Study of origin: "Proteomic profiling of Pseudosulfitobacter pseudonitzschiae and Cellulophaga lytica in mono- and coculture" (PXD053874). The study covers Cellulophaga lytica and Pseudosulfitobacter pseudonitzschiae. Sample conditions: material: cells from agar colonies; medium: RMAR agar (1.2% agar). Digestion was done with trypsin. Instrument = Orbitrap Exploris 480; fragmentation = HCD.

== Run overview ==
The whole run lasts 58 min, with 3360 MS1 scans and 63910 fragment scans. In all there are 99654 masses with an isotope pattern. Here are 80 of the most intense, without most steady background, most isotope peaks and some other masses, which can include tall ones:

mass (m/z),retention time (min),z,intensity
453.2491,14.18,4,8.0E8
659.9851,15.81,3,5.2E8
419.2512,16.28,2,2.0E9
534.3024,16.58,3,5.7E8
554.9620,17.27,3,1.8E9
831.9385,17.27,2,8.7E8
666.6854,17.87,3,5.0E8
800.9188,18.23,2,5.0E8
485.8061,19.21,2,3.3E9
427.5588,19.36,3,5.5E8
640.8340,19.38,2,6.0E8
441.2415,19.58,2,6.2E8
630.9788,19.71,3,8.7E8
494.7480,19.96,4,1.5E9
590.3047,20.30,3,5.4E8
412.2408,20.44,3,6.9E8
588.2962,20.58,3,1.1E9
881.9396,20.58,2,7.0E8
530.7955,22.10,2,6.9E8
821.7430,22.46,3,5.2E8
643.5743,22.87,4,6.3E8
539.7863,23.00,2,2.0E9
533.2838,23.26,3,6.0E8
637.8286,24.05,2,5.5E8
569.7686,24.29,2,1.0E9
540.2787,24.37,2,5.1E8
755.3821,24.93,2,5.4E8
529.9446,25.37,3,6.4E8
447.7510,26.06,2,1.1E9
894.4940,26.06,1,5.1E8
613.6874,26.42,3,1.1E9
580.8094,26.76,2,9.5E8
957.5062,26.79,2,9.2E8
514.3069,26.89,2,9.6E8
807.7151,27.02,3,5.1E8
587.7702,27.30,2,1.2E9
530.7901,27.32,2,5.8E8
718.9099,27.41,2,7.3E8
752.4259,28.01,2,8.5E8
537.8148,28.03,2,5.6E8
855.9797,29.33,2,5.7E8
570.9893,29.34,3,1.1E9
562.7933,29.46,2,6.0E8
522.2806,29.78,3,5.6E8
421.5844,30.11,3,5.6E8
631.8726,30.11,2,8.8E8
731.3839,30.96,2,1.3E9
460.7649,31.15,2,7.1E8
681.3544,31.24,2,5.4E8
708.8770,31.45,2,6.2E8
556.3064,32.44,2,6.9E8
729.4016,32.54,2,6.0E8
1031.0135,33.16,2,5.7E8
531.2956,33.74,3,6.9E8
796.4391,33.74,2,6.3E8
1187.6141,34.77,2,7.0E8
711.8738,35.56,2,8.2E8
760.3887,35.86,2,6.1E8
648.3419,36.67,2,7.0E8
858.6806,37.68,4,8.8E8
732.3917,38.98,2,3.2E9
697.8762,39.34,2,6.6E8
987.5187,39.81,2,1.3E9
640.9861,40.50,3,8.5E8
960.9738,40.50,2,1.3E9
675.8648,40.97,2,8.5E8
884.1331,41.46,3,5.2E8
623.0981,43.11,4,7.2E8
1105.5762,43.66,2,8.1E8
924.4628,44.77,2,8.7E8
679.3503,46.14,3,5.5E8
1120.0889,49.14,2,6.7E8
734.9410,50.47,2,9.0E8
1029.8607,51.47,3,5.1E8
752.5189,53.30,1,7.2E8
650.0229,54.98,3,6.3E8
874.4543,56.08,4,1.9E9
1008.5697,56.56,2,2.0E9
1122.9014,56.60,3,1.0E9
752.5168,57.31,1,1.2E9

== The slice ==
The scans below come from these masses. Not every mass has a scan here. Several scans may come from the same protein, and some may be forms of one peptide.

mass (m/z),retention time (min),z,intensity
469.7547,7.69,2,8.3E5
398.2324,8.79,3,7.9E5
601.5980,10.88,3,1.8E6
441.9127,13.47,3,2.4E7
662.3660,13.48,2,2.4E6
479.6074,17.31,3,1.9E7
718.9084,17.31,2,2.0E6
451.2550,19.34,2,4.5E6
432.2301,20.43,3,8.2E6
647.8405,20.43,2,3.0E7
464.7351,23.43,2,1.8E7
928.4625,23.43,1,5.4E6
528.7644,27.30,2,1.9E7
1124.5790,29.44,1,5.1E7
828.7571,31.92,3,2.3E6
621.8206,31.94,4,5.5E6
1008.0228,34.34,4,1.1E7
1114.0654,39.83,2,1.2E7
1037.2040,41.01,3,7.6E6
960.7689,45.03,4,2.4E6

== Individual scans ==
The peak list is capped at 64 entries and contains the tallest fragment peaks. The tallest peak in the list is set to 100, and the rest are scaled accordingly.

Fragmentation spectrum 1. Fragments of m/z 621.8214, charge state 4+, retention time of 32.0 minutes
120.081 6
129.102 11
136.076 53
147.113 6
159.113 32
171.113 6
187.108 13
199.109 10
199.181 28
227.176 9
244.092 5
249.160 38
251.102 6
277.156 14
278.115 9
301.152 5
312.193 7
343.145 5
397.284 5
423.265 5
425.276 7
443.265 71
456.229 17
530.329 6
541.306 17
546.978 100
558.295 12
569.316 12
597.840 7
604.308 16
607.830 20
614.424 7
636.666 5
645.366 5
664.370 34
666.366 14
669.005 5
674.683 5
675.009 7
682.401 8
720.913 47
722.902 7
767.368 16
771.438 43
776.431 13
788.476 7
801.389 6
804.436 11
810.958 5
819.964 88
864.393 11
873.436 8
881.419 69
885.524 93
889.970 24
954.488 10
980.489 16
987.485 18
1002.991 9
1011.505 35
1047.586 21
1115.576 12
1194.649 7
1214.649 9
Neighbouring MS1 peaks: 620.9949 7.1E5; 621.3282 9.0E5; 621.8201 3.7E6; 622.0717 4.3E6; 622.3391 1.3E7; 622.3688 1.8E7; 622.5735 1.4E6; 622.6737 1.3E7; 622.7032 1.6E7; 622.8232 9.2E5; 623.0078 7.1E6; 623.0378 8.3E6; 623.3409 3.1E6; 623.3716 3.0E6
Labelled peaks:
147.11  y1 +K
423.27  y3 +YI
1047.59  y9
1194.65  y10 +F
597.84  y10++
666.37  y11++ +H
722.90  y12++ +I
804.44  y13++ +Y
889.97  y15++ +GN
954.49  y16++ +E
636.67  y16+++
1011.51  y17++ +N
674.68  y17+++
277.16  b2 +IY
129.10  y1-H2O
1002.99  y17-NH3++
249.16  a2
301.15  int. SVN
120.08  F immonium
136.08  Y immonium
ID: IYSVNEGNYIHFPQGVKDYIK - 0.99
Likely also present: LIPTLLVKNNNDEILR (3+), giving b2 227.18, b4 425.28, y4 530.33, y8 987.49, y10 1214.65

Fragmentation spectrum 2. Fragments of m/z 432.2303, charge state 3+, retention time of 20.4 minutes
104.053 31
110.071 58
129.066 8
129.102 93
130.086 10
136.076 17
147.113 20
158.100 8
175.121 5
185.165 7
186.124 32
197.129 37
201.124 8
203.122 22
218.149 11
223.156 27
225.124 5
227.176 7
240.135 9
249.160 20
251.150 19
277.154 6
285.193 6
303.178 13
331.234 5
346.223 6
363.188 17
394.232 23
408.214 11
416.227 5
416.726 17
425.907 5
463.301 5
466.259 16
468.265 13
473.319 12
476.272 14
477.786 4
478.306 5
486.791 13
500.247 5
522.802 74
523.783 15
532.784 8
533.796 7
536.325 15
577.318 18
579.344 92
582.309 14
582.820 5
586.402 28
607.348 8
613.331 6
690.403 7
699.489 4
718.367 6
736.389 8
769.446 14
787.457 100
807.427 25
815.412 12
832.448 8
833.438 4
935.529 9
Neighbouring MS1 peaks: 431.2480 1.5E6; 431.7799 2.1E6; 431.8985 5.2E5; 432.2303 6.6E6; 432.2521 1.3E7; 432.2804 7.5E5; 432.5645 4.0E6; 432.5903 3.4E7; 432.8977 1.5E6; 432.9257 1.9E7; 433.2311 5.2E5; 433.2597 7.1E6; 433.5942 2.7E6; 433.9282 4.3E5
Labelled peaks:
147.11  y1 +K
218.15  y2 +A
331.23  y3 +I
478.31  y4 +F
607.35  y5 +E
736.39  y6 +E
807.43  y7 +A
935.53  y8 +K
468.27  y8++
532.78  y9++ +E
582.31  y10++ +V
129.10  y1-H2O
130.09  y1-NH3
201.12  y2-NH3
718.37  y6-H2O
523.78  y9-H2O++
203.12  a2
104.05  M immonium
ID: MVEKAEEFIAK - 0.99

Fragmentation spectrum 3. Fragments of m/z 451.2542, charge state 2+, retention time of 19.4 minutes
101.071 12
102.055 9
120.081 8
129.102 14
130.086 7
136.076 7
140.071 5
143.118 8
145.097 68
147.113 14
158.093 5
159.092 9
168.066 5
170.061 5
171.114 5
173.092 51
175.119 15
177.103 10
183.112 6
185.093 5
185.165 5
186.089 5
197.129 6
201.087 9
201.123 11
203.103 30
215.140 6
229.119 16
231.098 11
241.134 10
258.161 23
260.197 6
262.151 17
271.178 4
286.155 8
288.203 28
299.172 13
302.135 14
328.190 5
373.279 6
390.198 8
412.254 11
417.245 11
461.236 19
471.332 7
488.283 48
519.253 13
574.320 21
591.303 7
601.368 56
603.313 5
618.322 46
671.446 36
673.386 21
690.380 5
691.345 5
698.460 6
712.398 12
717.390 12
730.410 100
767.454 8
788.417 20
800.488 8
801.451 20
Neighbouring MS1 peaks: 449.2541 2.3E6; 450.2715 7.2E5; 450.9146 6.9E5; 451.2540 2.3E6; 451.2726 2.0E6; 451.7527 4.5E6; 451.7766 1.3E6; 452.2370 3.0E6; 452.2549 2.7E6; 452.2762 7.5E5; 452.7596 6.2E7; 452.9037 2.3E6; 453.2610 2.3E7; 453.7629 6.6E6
Labelled peaks:
147.11  y1 +K
390.20  y3 +NE
461.24  y4 +A
574.32  y5 +L
673.39  y6 +V
788.42  y7 +D
229.12  b2 +LD
328.19  b3 +V
129.10  y1-H2O
130.09  y1-NH3
201.12  a2
102.06  E immonium
ID: LDVLANEK - 0.90

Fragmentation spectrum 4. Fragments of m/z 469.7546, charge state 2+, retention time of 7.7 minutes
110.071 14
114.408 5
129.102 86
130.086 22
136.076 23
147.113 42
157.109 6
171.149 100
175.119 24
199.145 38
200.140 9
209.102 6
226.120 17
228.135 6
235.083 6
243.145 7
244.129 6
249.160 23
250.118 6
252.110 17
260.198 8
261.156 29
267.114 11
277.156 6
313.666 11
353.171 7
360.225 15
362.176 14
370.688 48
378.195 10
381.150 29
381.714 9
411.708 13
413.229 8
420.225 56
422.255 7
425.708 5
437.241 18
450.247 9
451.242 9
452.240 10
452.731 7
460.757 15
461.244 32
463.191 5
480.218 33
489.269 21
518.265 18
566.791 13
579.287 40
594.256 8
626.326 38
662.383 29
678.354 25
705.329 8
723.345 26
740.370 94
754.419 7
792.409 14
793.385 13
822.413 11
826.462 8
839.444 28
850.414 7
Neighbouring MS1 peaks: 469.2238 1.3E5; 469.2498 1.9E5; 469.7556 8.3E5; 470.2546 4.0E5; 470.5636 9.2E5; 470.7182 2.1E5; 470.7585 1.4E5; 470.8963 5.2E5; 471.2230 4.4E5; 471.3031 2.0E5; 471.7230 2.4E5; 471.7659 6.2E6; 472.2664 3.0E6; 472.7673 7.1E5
Labelled peaks:
147.11  y1 +K
261.16  y2 +N
360.23  y3 +V
489.27  y4 +E
626.33  y5 +H
313.67  y5++
740.37  y6 +N
370.69  y6++
839.44  y7 +V
420.23  y7++
199.15  b2 +VV
450.25  b4 +NH
579.29  b5 +E
678.35  b6 +V
792.41  b7 +N
129.10  y1-H2O
130.09  y1-NH3
243.15  y2-H2O
244.13  y2-NH3
723.35  y6-NH3
362.18  y6-NH3++
822.41  y7-NH3
411.71  y7-NH3++
171.15  a2
460.76  prec-H2O++
461.24  prec-NH3++
252.11  int. NH
381.15  int. NHE
480.22  int. VNHE
110.07  H immonium
ID: VVNHEVNK - 0.90

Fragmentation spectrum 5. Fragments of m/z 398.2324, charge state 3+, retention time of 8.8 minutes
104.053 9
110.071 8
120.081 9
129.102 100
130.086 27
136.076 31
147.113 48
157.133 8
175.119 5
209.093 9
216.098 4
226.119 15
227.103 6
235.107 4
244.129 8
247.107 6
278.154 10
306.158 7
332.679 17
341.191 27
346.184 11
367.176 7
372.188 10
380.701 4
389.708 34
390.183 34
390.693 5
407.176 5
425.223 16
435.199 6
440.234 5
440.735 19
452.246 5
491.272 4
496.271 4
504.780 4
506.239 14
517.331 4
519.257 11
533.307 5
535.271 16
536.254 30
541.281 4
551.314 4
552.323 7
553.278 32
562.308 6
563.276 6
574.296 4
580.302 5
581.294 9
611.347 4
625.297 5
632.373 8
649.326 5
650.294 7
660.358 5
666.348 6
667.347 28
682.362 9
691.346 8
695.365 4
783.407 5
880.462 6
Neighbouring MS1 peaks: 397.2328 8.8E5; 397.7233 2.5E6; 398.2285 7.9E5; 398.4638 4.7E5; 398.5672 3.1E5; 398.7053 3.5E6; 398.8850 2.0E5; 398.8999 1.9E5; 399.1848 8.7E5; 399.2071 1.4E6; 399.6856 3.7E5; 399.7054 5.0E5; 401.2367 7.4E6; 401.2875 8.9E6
Labelled peaks:
175.12  y1 +R
440.23  y3 +HQ
682.36  y5 +EL
783.41  y6 +T
880.46  y7 +P
440.74  y7++
504.78  y8++ +K
332.68  y5-H2O++
496.27  y8-NH3++
552.32  y9-H2O++
157.13  a2
110.07  H immonium
ID: ALKPTELHQR - 0.90

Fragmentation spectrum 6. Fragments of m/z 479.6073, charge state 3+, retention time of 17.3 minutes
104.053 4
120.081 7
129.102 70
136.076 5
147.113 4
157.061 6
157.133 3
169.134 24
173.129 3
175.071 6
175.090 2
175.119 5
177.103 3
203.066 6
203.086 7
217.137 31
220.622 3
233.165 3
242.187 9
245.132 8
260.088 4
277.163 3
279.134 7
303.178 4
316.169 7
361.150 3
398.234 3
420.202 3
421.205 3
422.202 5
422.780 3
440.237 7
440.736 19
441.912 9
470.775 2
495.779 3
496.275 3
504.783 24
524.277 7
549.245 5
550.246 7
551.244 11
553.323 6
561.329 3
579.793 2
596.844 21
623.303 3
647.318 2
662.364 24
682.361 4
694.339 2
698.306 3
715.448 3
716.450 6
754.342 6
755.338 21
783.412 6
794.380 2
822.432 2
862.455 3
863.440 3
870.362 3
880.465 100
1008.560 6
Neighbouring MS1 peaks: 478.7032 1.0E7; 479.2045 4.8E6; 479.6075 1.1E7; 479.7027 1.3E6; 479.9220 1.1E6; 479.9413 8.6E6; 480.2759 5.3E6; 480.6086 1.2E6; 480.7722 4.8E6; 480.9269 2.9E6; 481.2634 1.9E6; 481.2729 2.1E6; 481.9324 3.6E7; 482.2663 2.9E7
Against scan 5, the neutral mass is about 244.12 Da heavier. Recurring here: that scan's y1, y3, y5, y6, y7, y7++ and y8++.
Labelled peaks:
175.12  y1 +R
303.18  y2 +Q
440.24  y3 +H
220.62  y3++
553.32  y4 +L
277.16  y4++
682.36  y5 +E
783.41  y6 +T
880.47  y7 +P
440.74  y7++
1008.56  y8 +K
504.78  y8++
561.33  y9++ +L
596.84  y10++ +A
398.23  y10+++
662.36  y11++ +M
441.91  y11+++
245.13  b2 +IM
316.17  b3 +A
862.46  y7-H2O
863.44  y7-NH3
495.78  y8-H2O++
496.28  y8-NH3++
217.14  a2
175.09  int. MA-CO
203.09  int. MA
242.19  int. LK
104.05  M immonium
ID: IMALKPTELHQR - 0.99

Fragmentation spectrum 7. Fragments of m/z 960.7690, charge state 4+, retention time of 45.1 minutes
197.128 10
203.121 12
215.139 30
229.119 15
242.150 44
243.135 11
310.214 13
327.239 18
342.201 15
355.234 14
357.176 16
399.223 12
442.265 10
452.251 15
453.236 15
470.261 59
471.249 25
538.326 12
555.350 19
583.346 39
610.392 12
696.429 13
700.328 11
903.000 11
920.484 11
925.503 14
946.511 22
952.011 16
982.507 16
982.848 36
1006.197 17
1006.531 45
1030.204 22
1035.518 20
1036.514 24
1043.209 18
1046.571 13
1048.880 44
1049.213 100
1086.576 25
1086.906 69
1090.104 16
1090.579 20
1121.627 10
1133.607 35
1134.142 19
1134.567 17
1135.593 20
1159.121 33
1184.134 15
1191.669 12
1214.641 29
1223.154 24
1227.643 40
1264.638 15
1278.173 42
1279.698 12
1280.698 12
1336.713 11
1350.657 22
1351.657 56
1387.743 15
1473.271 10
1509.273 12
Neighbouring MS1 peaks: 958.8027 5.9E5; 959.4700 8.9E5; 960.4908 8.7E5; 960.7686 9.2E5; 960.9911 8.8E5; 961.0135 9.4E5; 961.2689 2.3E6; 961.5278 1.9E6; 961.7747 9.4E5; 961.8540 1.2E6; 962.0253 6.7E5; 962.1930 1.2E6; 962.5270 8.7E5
Labelled peaks:
1191.67  y10
1159.12  y20++
1223.15  y21++ +Q
1279.70  y22++ +I
1336.71  y23++ +N
1473.27  y26++ +GDT
982.51  y26+++
1006.20  y27+++ +A
1048.88  y29+++ +GA
1086.58  y30+++ +L
242.15  b3 +AGL
355.23  b4 +I
470.26  b5 +D
583.35  b6 +I
696.43  b7 +L
1214.64  y21-NH3++
452.25  b5-H2O
1264.64  b14-H2O
327.24  a4
442.27  a5
555.35  a6
342.20  int. LID
399.22  int. GLID
982.85  y26+++ isotope
1006.53  y27+++ isotope
1049.21  y29+++ isotope
1086.91  y30+++ isotope
ID: AGLIDILGAAGDTNIQGEDQQKLDVLANEKFIQTLK - 0.90

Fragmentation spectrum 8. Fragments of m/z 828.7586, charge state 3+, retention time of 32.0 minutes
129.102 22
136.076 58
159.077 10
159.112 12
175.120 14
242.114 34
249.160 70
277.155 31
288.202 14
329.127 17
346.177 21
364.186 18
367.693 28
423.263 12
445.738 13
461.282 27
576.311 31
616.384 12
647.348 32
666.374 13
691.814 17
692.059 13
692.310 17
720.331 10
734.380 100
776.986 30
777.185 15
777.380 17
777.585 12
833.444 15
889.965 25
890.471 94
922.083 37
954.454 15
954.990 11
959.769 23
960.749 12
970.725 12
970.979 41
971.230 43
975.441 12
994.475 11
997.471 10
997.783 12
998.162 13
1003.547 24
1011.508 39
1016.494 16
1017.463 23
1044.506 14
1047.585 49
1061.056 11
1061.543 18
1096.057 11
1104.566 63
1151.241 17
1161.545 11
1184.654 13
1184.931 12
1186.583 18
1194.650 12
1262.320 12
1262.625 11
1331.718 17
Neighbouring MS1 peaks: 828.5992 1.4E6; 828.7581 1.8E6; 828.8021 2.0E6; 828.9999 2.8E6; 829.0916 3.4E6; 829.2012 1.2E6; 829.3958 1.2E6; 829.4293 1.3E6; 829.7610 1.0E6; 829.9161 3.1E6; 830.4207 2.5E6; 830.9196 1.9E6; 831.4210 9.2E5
The same neutral mass as scan 1, at another charge and at about the same time. The peaks in common include scan 1's b2, y3, y9, y10, y15++ and y17++.
Labelled peaks:
423.26  y3 +YIK
666.37  y5 +KD
1047.59  y9
1194.65  y10 +F
1331.72  y11 +H
889.97  y15++
1011.51  y17++ +NE
1104.57  y19++ +SV
277.16  b2 +IY
364.19  b3 +S
129.10  y1-H2O
1096.06  y19-NH3++
346.18  b3-H2O
249.16  a2
136.08  Y immonium
ID: IYSVNEGNYIHFPQGVKDYIK - 0.90

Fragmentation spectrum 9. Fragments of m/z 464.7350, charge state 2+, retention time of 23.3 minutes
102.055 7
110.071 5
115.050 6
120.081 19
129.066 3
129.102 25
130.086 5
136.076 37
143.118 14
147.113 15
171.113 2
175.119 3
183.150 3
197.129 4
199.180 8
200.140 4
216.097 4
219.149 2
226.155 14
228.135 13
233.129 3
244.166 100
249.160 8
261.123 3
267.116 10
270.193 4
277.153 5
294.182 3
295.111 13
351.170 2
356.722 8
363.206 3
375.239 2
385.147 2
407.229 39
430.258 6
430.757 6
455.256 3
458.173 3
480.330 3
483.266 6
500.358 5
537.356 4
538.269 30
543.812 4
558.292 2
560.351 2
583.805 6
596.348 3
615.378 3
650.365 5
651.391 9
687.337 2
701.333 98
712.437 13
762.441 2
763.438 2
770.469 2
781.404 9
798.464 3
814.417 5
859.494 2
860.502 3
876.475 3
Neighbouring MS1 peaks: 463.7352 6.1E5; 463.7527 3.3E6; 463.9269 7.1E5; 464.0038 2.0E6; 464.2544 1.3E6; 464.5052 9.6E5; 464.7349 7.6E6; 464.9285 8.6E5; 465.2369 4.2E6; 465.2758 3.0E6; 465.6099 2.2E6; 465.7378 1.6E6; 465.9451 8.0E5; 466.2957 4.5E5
Labelled peaks:
147.11  y1 +K
244.17  y2 +P
407.23  y3 +Y
538.27  y4 +M
701.33  y5 +Y
351.17  y5++
814.42  y6 +I
115.05  b2 +GG
228.14  b3 +I
129.10  y1-H2O
130.09  y1-NH3
226.16  y2-H2O
261.12  y4-NH3++
200.14  a3
143.12  int. GI-CO
171.11  int. GI
249.16  int. IY-CO
267.12  int. YM-CO
277.15  int. IY
295.11  int. YM
458.17  int. YMY
136.08  Y immonium
ID: GGIYMYPK - 0.99
Likely also present: RIPLGNFIAHQK (3+), giving b2 270.19, b4 480.33, y4 483.27, y5 596.35, b6 651.39, b7 798.46

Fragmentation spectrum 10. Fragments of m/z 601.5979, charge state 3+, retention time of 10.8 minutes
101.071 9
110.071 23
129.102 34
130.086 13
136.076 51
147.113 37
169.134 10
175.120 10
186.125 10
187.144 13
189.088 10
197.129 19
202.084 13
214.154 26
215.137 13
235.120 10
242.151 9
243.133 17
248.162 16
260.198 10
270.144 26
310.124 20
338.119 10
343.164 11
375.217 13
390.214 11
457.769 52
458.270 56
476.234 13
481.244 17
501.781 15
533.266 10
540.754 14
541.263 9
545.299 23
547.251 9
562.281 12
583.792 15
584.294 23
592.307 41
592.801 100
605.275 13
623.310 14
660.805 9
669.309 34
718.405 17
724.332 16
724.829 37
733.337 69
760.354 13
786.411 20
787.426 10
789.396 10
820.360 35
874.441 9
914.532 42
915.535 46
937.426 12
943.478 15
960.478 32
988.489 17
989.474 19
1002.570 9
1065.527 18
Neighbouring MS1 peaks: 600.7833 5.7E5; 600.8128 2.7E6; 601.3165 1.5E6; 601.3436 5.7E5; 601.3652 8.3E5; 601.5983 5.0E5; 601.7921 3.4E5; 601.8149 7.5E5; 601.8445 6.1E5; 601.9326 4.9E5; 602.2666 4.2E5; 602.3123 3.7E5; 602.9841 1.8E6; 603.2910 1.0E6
Labelled peaks:
175.12  y1 +R
623.31  y5
390.21  y6++ +R
476.23  y8++ +GD
540.75  y9++ +E
605.28  y10++ +E
669.31  y11++ +Q
733.34  y12++ +Q
820.36  y13++ +C[+71.0371]
338.12  b2 +YC[+71.0371]
660.81  y11-NH3++
724.33  y12-H2O++
724.83  y12-NH3++
310.12  a2
101.07  Q immonium
136.08  Y immonium
ID: YC[+71.0371]QQEEGDRPYTSR - 0.90

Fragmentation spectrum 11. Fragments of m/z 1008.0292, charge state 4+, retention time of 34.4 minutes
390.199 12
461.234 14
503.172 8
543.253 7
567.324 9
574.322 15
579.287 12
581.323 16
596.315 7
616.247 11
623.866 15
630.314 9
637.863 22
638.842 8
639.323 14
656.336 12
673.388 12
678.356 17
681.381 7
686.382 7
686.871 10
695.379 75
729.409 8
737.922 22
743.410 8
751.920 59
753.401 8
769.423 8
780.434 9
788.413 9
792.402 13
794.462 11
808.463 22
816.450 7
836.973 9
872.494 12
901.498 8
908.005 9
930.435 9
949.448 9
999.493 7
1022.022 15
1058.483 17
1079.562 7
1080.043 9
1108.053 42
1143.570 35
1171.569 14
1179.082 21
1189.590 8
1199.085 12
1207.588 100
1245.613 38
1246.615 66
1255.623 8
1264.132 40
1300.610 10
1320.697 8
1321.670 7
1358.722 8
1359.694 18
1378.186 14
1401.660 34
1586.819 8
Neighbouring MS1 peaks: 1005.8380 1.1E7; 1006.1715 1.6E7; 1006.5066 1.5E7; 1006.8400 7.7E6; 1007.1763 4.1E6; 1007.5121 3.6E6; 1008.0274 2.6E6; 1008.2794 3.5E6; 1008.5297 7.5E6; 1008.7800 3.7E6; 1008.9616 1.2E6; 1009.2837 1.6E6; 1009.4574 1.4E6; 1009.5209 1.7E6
Relative to scan 4, this peptide measures about 3090.59 Da heavier. Recurring here: that scan's b5, b6 and b7.
Labelled peaks:
390.20  y3 +NEK
461.23  y4 +A
574.32  y5 +L
673.39  y6 +V
788.41  y7 +D
901.50  y8 +L
1586.82  y14
1022.02  y18++
1108.05  y20++ +GD
1143.57  y21++ +A
1179.08  y22++ +A
1207.59  y23++ +G
1264.13  y24++ +L
1320.70  y25++ +I
1378.19  y26++ +D
579.29  b5
678.36  b6 +V
792.40  b7 +N
581.32  b11++
637.86  b12++ +I
695.38  b13++ +D
751.92  b14++ +I
808.46  b15++ +L
836.97  b16++ +G
872.49  b17++ +A
908.01  b18++ +A
1199.09  y23-NH3++
1255.62  y24-NH3++
686.38  b13-H2O++
686.87  b13-NH3++
743.41  b14-NH3++
ID: VVNHEVNKAGLIDILGAAGDTNIQGEDQQKLDVLANEK - 0.99

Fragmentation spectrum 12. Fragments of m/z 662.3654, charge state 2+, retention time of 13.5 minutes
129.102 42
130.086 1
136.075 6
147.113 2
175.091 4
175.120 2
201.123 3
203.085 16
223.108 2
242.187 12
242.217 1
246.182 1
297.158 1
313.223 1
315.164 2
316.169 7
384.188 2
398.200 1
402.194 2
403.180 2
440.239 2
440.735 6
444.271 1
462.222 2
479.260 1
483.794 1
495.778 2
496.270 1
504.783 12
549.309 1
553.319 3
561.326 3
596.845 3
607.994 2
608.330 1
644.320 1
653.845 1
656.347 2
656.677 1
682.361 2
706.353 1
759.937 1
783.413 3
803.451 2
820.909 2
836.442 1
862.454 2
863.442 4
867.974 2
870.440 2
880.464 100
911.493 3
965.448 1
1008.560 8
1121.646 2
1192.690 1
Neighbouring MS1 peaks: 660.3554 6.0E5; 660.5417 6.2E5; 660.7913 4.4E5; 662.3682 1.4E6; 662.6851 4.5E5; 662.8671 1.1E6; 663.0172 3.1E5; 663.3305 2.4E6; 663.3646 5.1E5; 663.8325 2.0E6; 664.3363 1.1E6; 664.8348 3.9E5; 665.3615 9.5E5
Relative to scan 6, the neutral mass is about 113.08 Da lighter. The peaks in common include that scan's y5, y6, y7, y7++, y8, y8++, y9++ and y10++. Shifted by that mass: that scan's b3 to 203.09 (b2 here).
Labelled peaks:
175.12  y1 +R
440.24  y3 +HQ
553.32  y4 +L
682.36  y5 +E
783.41  y6 +T
880.46  y7 +P
440.74  y7++
1008.56  y8 +K
504.78  y8++
1121.65  y9 +L
561.33  y9++
1192.69  y10 +A
596.85  y10++
203.09  b2 +MA
316.17  b3 +L
444.27  b4 +K
862.45  y7-H2O
863.44  y7-NH3
495.78  y8-H2O++
496.27  y8-NH3++
175.09  a2
653.85  prec-NH3++
242.19  int. LK
313.22  int. ALK
706.35  int. PTELHQ
ID: MALKPTELHQR - 0.99

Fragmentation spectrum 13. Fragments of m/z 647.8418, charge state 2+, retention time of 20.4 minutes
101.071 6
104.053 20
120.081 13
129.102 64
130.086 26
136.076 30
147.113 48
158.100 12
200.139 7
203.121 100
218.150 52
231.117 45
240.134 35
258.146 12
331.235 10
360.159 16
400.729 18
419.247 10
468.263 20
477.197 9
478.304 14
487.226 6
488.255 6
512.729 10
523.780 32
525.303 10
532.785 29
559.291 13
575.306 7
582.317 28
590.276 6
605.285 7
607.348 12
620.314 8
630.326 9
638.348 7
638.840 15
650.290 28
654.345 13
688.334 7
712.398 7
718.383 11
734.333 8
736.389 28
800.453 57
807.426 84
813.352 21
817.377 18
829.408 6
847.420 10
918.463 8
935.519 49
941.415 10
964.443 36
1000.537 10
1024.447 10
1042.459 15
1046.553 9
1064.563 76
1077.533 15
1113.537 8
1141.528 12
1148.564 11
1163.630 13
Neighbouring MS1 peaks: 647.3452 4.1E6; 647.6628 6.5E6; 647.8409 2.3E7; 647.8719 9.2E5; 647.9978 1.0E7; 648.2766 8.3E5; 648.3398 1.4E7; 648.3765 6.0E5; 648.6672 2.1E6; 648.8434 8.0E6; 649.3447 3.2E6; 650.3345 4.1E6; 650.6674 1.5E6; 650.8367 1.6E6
The same neutral mass as scan 2, in a different charge state and at about the same time. Recurring here: scan 2's y4, y5, y6, y7, y8, y8++, y9++ and y10++.
Labelled peaks:
147.11  y1 +K
218.15  y2 +A
331.24  y3 +I
478.30  y4 +F
607.35  y5 +E
736.39  y6 +E
807.43  y7 +A
935.52  y8 +K
468.26  y8++
1064.56  y9 +E
532.79  y9++
1163.63  y10 +V
582.32  y10++
231.12  b2 +MV
360.16  b3 +E
488.26  b4 +K
559.29  b5 +A
688.33  b6 +E
817.38  b7 +E
964.44  b8 +F
1077.53  b9 +I
1148.56  b10 +A
129.10  y1-H2O
130.09  y1-NH3
200.14  y2-H2O
718.38  y6-H2O
1046.55  y9-H2O
523.78  y9-H2O++
203.12  a2
638.84  prec-H2O++
240.13  int. EK-H2O
258.15  int. EK
477.20  int. AEEF
104.05  M immonium
120.08  F immonium
ID: MVEKAEEFIAK - 0.99
Likely also present: DRTNYYQTVPKDALEK (3+), giving b4 487.23, y5 575.31, b5 650.29, y7 800.45, b6 813.35, b7 941.42, b8 1042.46, b9 1141.53

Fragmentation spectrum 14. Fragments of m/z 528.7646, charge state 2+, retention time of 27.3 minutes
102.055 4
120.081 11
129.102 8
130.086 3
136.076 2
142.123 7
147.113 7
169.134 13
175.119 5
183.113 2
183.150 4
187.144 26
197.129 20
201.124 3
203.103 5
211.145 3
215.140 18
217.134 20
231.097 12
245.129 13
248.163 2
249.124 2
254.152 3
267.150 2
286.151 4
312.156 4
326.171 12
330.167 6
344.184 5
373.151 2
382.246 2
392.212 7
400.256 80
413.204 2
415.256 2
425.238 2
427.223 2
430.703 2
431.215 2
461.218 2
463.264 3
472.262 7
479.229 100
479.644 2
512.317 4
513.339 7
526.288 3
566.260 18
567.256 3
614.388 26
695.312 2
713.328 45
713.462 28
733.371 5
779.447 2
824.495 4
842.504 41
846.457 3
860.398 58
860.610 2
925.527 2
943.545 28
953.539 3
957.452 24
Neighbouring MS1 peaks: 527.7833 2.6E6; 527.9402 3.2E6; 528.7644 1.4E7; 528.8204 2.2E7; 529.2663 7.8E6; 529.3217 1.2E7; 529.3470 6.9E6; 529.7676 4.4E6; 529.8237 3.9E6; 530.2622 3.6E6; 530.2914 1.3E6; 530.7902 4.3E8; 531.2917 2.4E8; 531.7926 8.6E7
Labelled peaks:
147.11  y1 +K
248.16  y2 +T
392.21  y4 +GS
566.26  y5 +C[+71.0371]
713.33  y6 +F
860.40  y7 +F
430.70  y7++
957.45  y8 +P
479.23  y8++
197.13  b2 +VP
129.10  y1-H2O
130.09  y1-NH3
695.31  y6-H2O
169.13  a2
217.13  int. PF-CO
245.13  int. PF
120.08  F immonium
ID: VPFFC[+71.0371]GSTK - 0.90
Likely also present: ITEVTIPGVK (2+), giving b2 215.14, b3 344.18, y4 400.26, y5 513.34, y6 614.39, y8 842.50, y9 943.55

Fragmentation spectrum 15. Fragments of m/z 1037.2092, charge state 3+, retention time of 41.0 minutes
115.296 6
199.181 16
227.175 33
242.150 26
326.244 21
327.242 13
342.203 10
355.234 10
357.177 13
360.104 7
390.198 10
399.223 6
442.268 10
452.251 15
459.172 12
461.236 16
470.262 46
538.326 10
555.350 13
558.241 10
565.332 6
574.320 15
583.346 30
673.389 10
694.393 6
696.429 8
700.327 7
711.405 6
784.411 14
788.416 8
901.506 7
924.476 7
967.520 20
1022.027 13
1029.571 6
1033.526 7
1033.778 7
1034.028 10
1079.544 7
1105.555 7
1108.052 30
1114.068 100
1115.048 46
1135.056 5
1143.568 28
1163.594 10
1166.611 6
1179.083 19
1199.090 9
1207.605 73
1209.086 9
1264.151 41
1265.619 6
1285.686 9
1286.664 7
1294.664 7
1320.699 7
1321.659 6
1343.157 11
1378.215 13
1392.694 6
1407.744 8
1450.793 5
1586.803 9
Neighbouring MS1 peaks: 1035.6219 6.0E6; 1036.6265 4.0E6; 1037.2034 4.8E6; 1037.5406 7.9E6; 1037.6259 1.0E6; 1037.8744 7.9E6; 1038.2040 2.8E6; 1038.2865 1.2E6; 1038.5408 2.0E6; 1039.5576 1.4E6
Compared with scan 7, the neutral mass is about 730.44 Da lighter. Recurring here: scan 7's b3, b4, b5, b6 and b7. Shifted by that mass, divided by the ion's charge: that scan's y10 to 461.24 (y4 here), y26++ to 1108.05 (y20++ here).
Labelled peaks:
390.20  y3 +NEK
461.24  y4 +A
574.32  y5 +L
673.39  y6 +V
788.42  y7 +D
901.51  y8 +L
1586.80  y14
1022.03  y18++
1079.54  y19++ +D
1108.05  y20++ +G
1143.57  y21++ +A
1179.08  y22++ +A
1207.61  y23++ +G
242.15  b3 +AGL
355.23  b4 +I
470.26  b5 +D
583.35  b6 +I
696.43  b7 +L
1135.06  y21-NH3++
1199.09  y23-NH3++
452.25  b5-H2O
565.33  b6-H2O
327.24  a4
442.27  a5
555.35  a6
199.18  int. LI-CO
227.18  int. LI
342.20  int. LID
399.22  int. GLID
ID: AGLIDILGAAGDTNIQGEDQQKLDVLANEK - 0.99

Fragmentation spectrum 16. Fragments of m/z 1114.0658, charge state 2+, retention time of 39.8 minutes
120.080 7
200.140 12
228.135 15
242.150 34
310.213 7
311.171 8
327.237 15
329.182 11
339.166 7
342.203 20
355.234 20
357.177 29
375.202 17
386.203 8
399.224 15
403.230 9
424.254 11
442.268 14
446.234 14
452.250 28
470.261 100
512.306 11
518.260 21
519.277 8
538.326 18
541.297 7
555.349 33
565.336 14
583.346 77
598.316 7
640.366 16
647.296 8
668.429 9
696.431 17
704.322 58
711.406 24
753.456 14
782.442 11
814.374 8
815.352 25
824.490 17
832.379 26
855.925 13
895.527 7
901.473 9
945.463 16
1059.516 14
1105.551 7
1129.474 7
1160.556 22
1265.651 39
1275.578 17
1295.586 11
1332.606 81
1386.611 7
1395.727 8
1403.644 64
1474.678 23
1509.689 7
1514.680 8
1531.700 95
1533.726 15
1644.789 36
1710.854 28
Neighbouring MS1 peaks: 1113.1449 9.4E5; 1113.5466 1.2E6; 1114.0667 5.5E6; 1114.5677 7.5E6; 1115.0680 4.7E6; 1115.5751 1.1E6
Compared with scan 15, this peptide measures about 882.49 Da lighter. Recurring here: that scan's b3, b4, b5, b6 and b7. Moved by the same mass: scan 15's y14 to 704.32 (y6 here).
Labelled peaks:
403.23  y3 +QQK
518.26  y4 +D
647.30  y5 +E
704.32  y6 +G
832.38  y7 +Q
945.46  y8 +I
1059.52  y9 +N
1160.56  y10 +T
1275.58  y11 +D
1332.61  y12 +G
1403.64  y13 +A
1474.68  y14 +A
1531.70  y15 +G
1644.79  y16 +L
242.15  b3 +AGL
355.23  b4 +I
470.26  b5 +D
583.35  b6 +I
696.43  b7 +L
753.46  b8 +G
824.49  b9 +A
895.53  b10 +A
386.20  y3-NH3
814.37  y7-H2O
815.35  y7-NH3
1386.61  y13-NH3
1514.68  y15-NH3
452.25  b5-H2O
565.34  b6-H2O
1265.65  b14-NH3
327.24  a4
442.27  a5
555.35  a6
1105.55  prec-NH3++
200.14  int. NI-CO
228.14  int. NI
311.17  int. TNI-H2O
329.18  int. TNI
342.20  int. LID
399.22  int. GLID
ID: AGLIDILGAAGDTNIQGEDQQK - 0.99

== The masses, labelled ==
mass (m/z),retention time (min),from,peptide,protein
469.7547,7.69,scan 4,VVNHEVNK,fbp
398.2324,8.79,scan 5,ALKPTELHQR,fbp
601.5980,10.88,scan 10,YC[+71.0371]QQEEGDRPYTSR,fbp
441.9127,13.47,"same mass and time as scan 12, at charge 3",MALKPTELHQR,fbp
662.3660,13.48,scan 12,MALKPTELHQR,fbp
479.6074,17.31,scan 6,IMALKPTELHQR,fbp
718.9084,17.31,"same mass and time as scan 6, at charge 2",IMALKPTELHQR,fbp
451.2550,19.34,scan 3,LDVLANEK,fbp
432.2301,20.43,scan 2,MVEKAEEFIAK,fbp
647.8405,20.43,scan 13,MVEKAEEFIAK,fbp
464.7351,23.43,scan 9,GGIYMYPK,fbp
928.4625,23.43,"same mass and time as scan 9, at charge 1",GGIYMYPK,fbp
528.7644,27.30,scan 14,VPFFC[+71.0371]GSTK,fbp
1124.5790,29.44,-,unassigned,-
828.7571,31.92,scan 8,IYSVNEGNYIHFPQGVKDYIK,fbp
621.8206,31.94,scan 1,IYSVNEGNYIHFPQGVKDYIK,fbp
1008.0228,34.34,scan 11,VVNHEVNKAGLIDILGAAGDTNIQGEDQQKLDVLANEK,fbp
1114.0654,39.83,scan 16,AGLIDILGAAGDTNIQGEDQQK,fbp
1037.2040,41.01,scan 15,AGLIDILGAAGDTNIQGEDQQKLDVLANEK,fbp
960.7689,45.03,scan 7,AGLIDILGAAGDTNIQGEDQQKLDVLANEKFIQTLK,fbp

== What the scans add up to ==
- Scans 1, 2, 3, 4, 5, 6, 7, 8, 9, 10, 11, 12, 13, 14, 15 and 16: 14 peptides of Fructose-1,6-bisphosphatase class 1 (fbp, F0RBF1). These scans cover residues 39-82, 209-243, 259-266 and 302-333 of its 336 residues.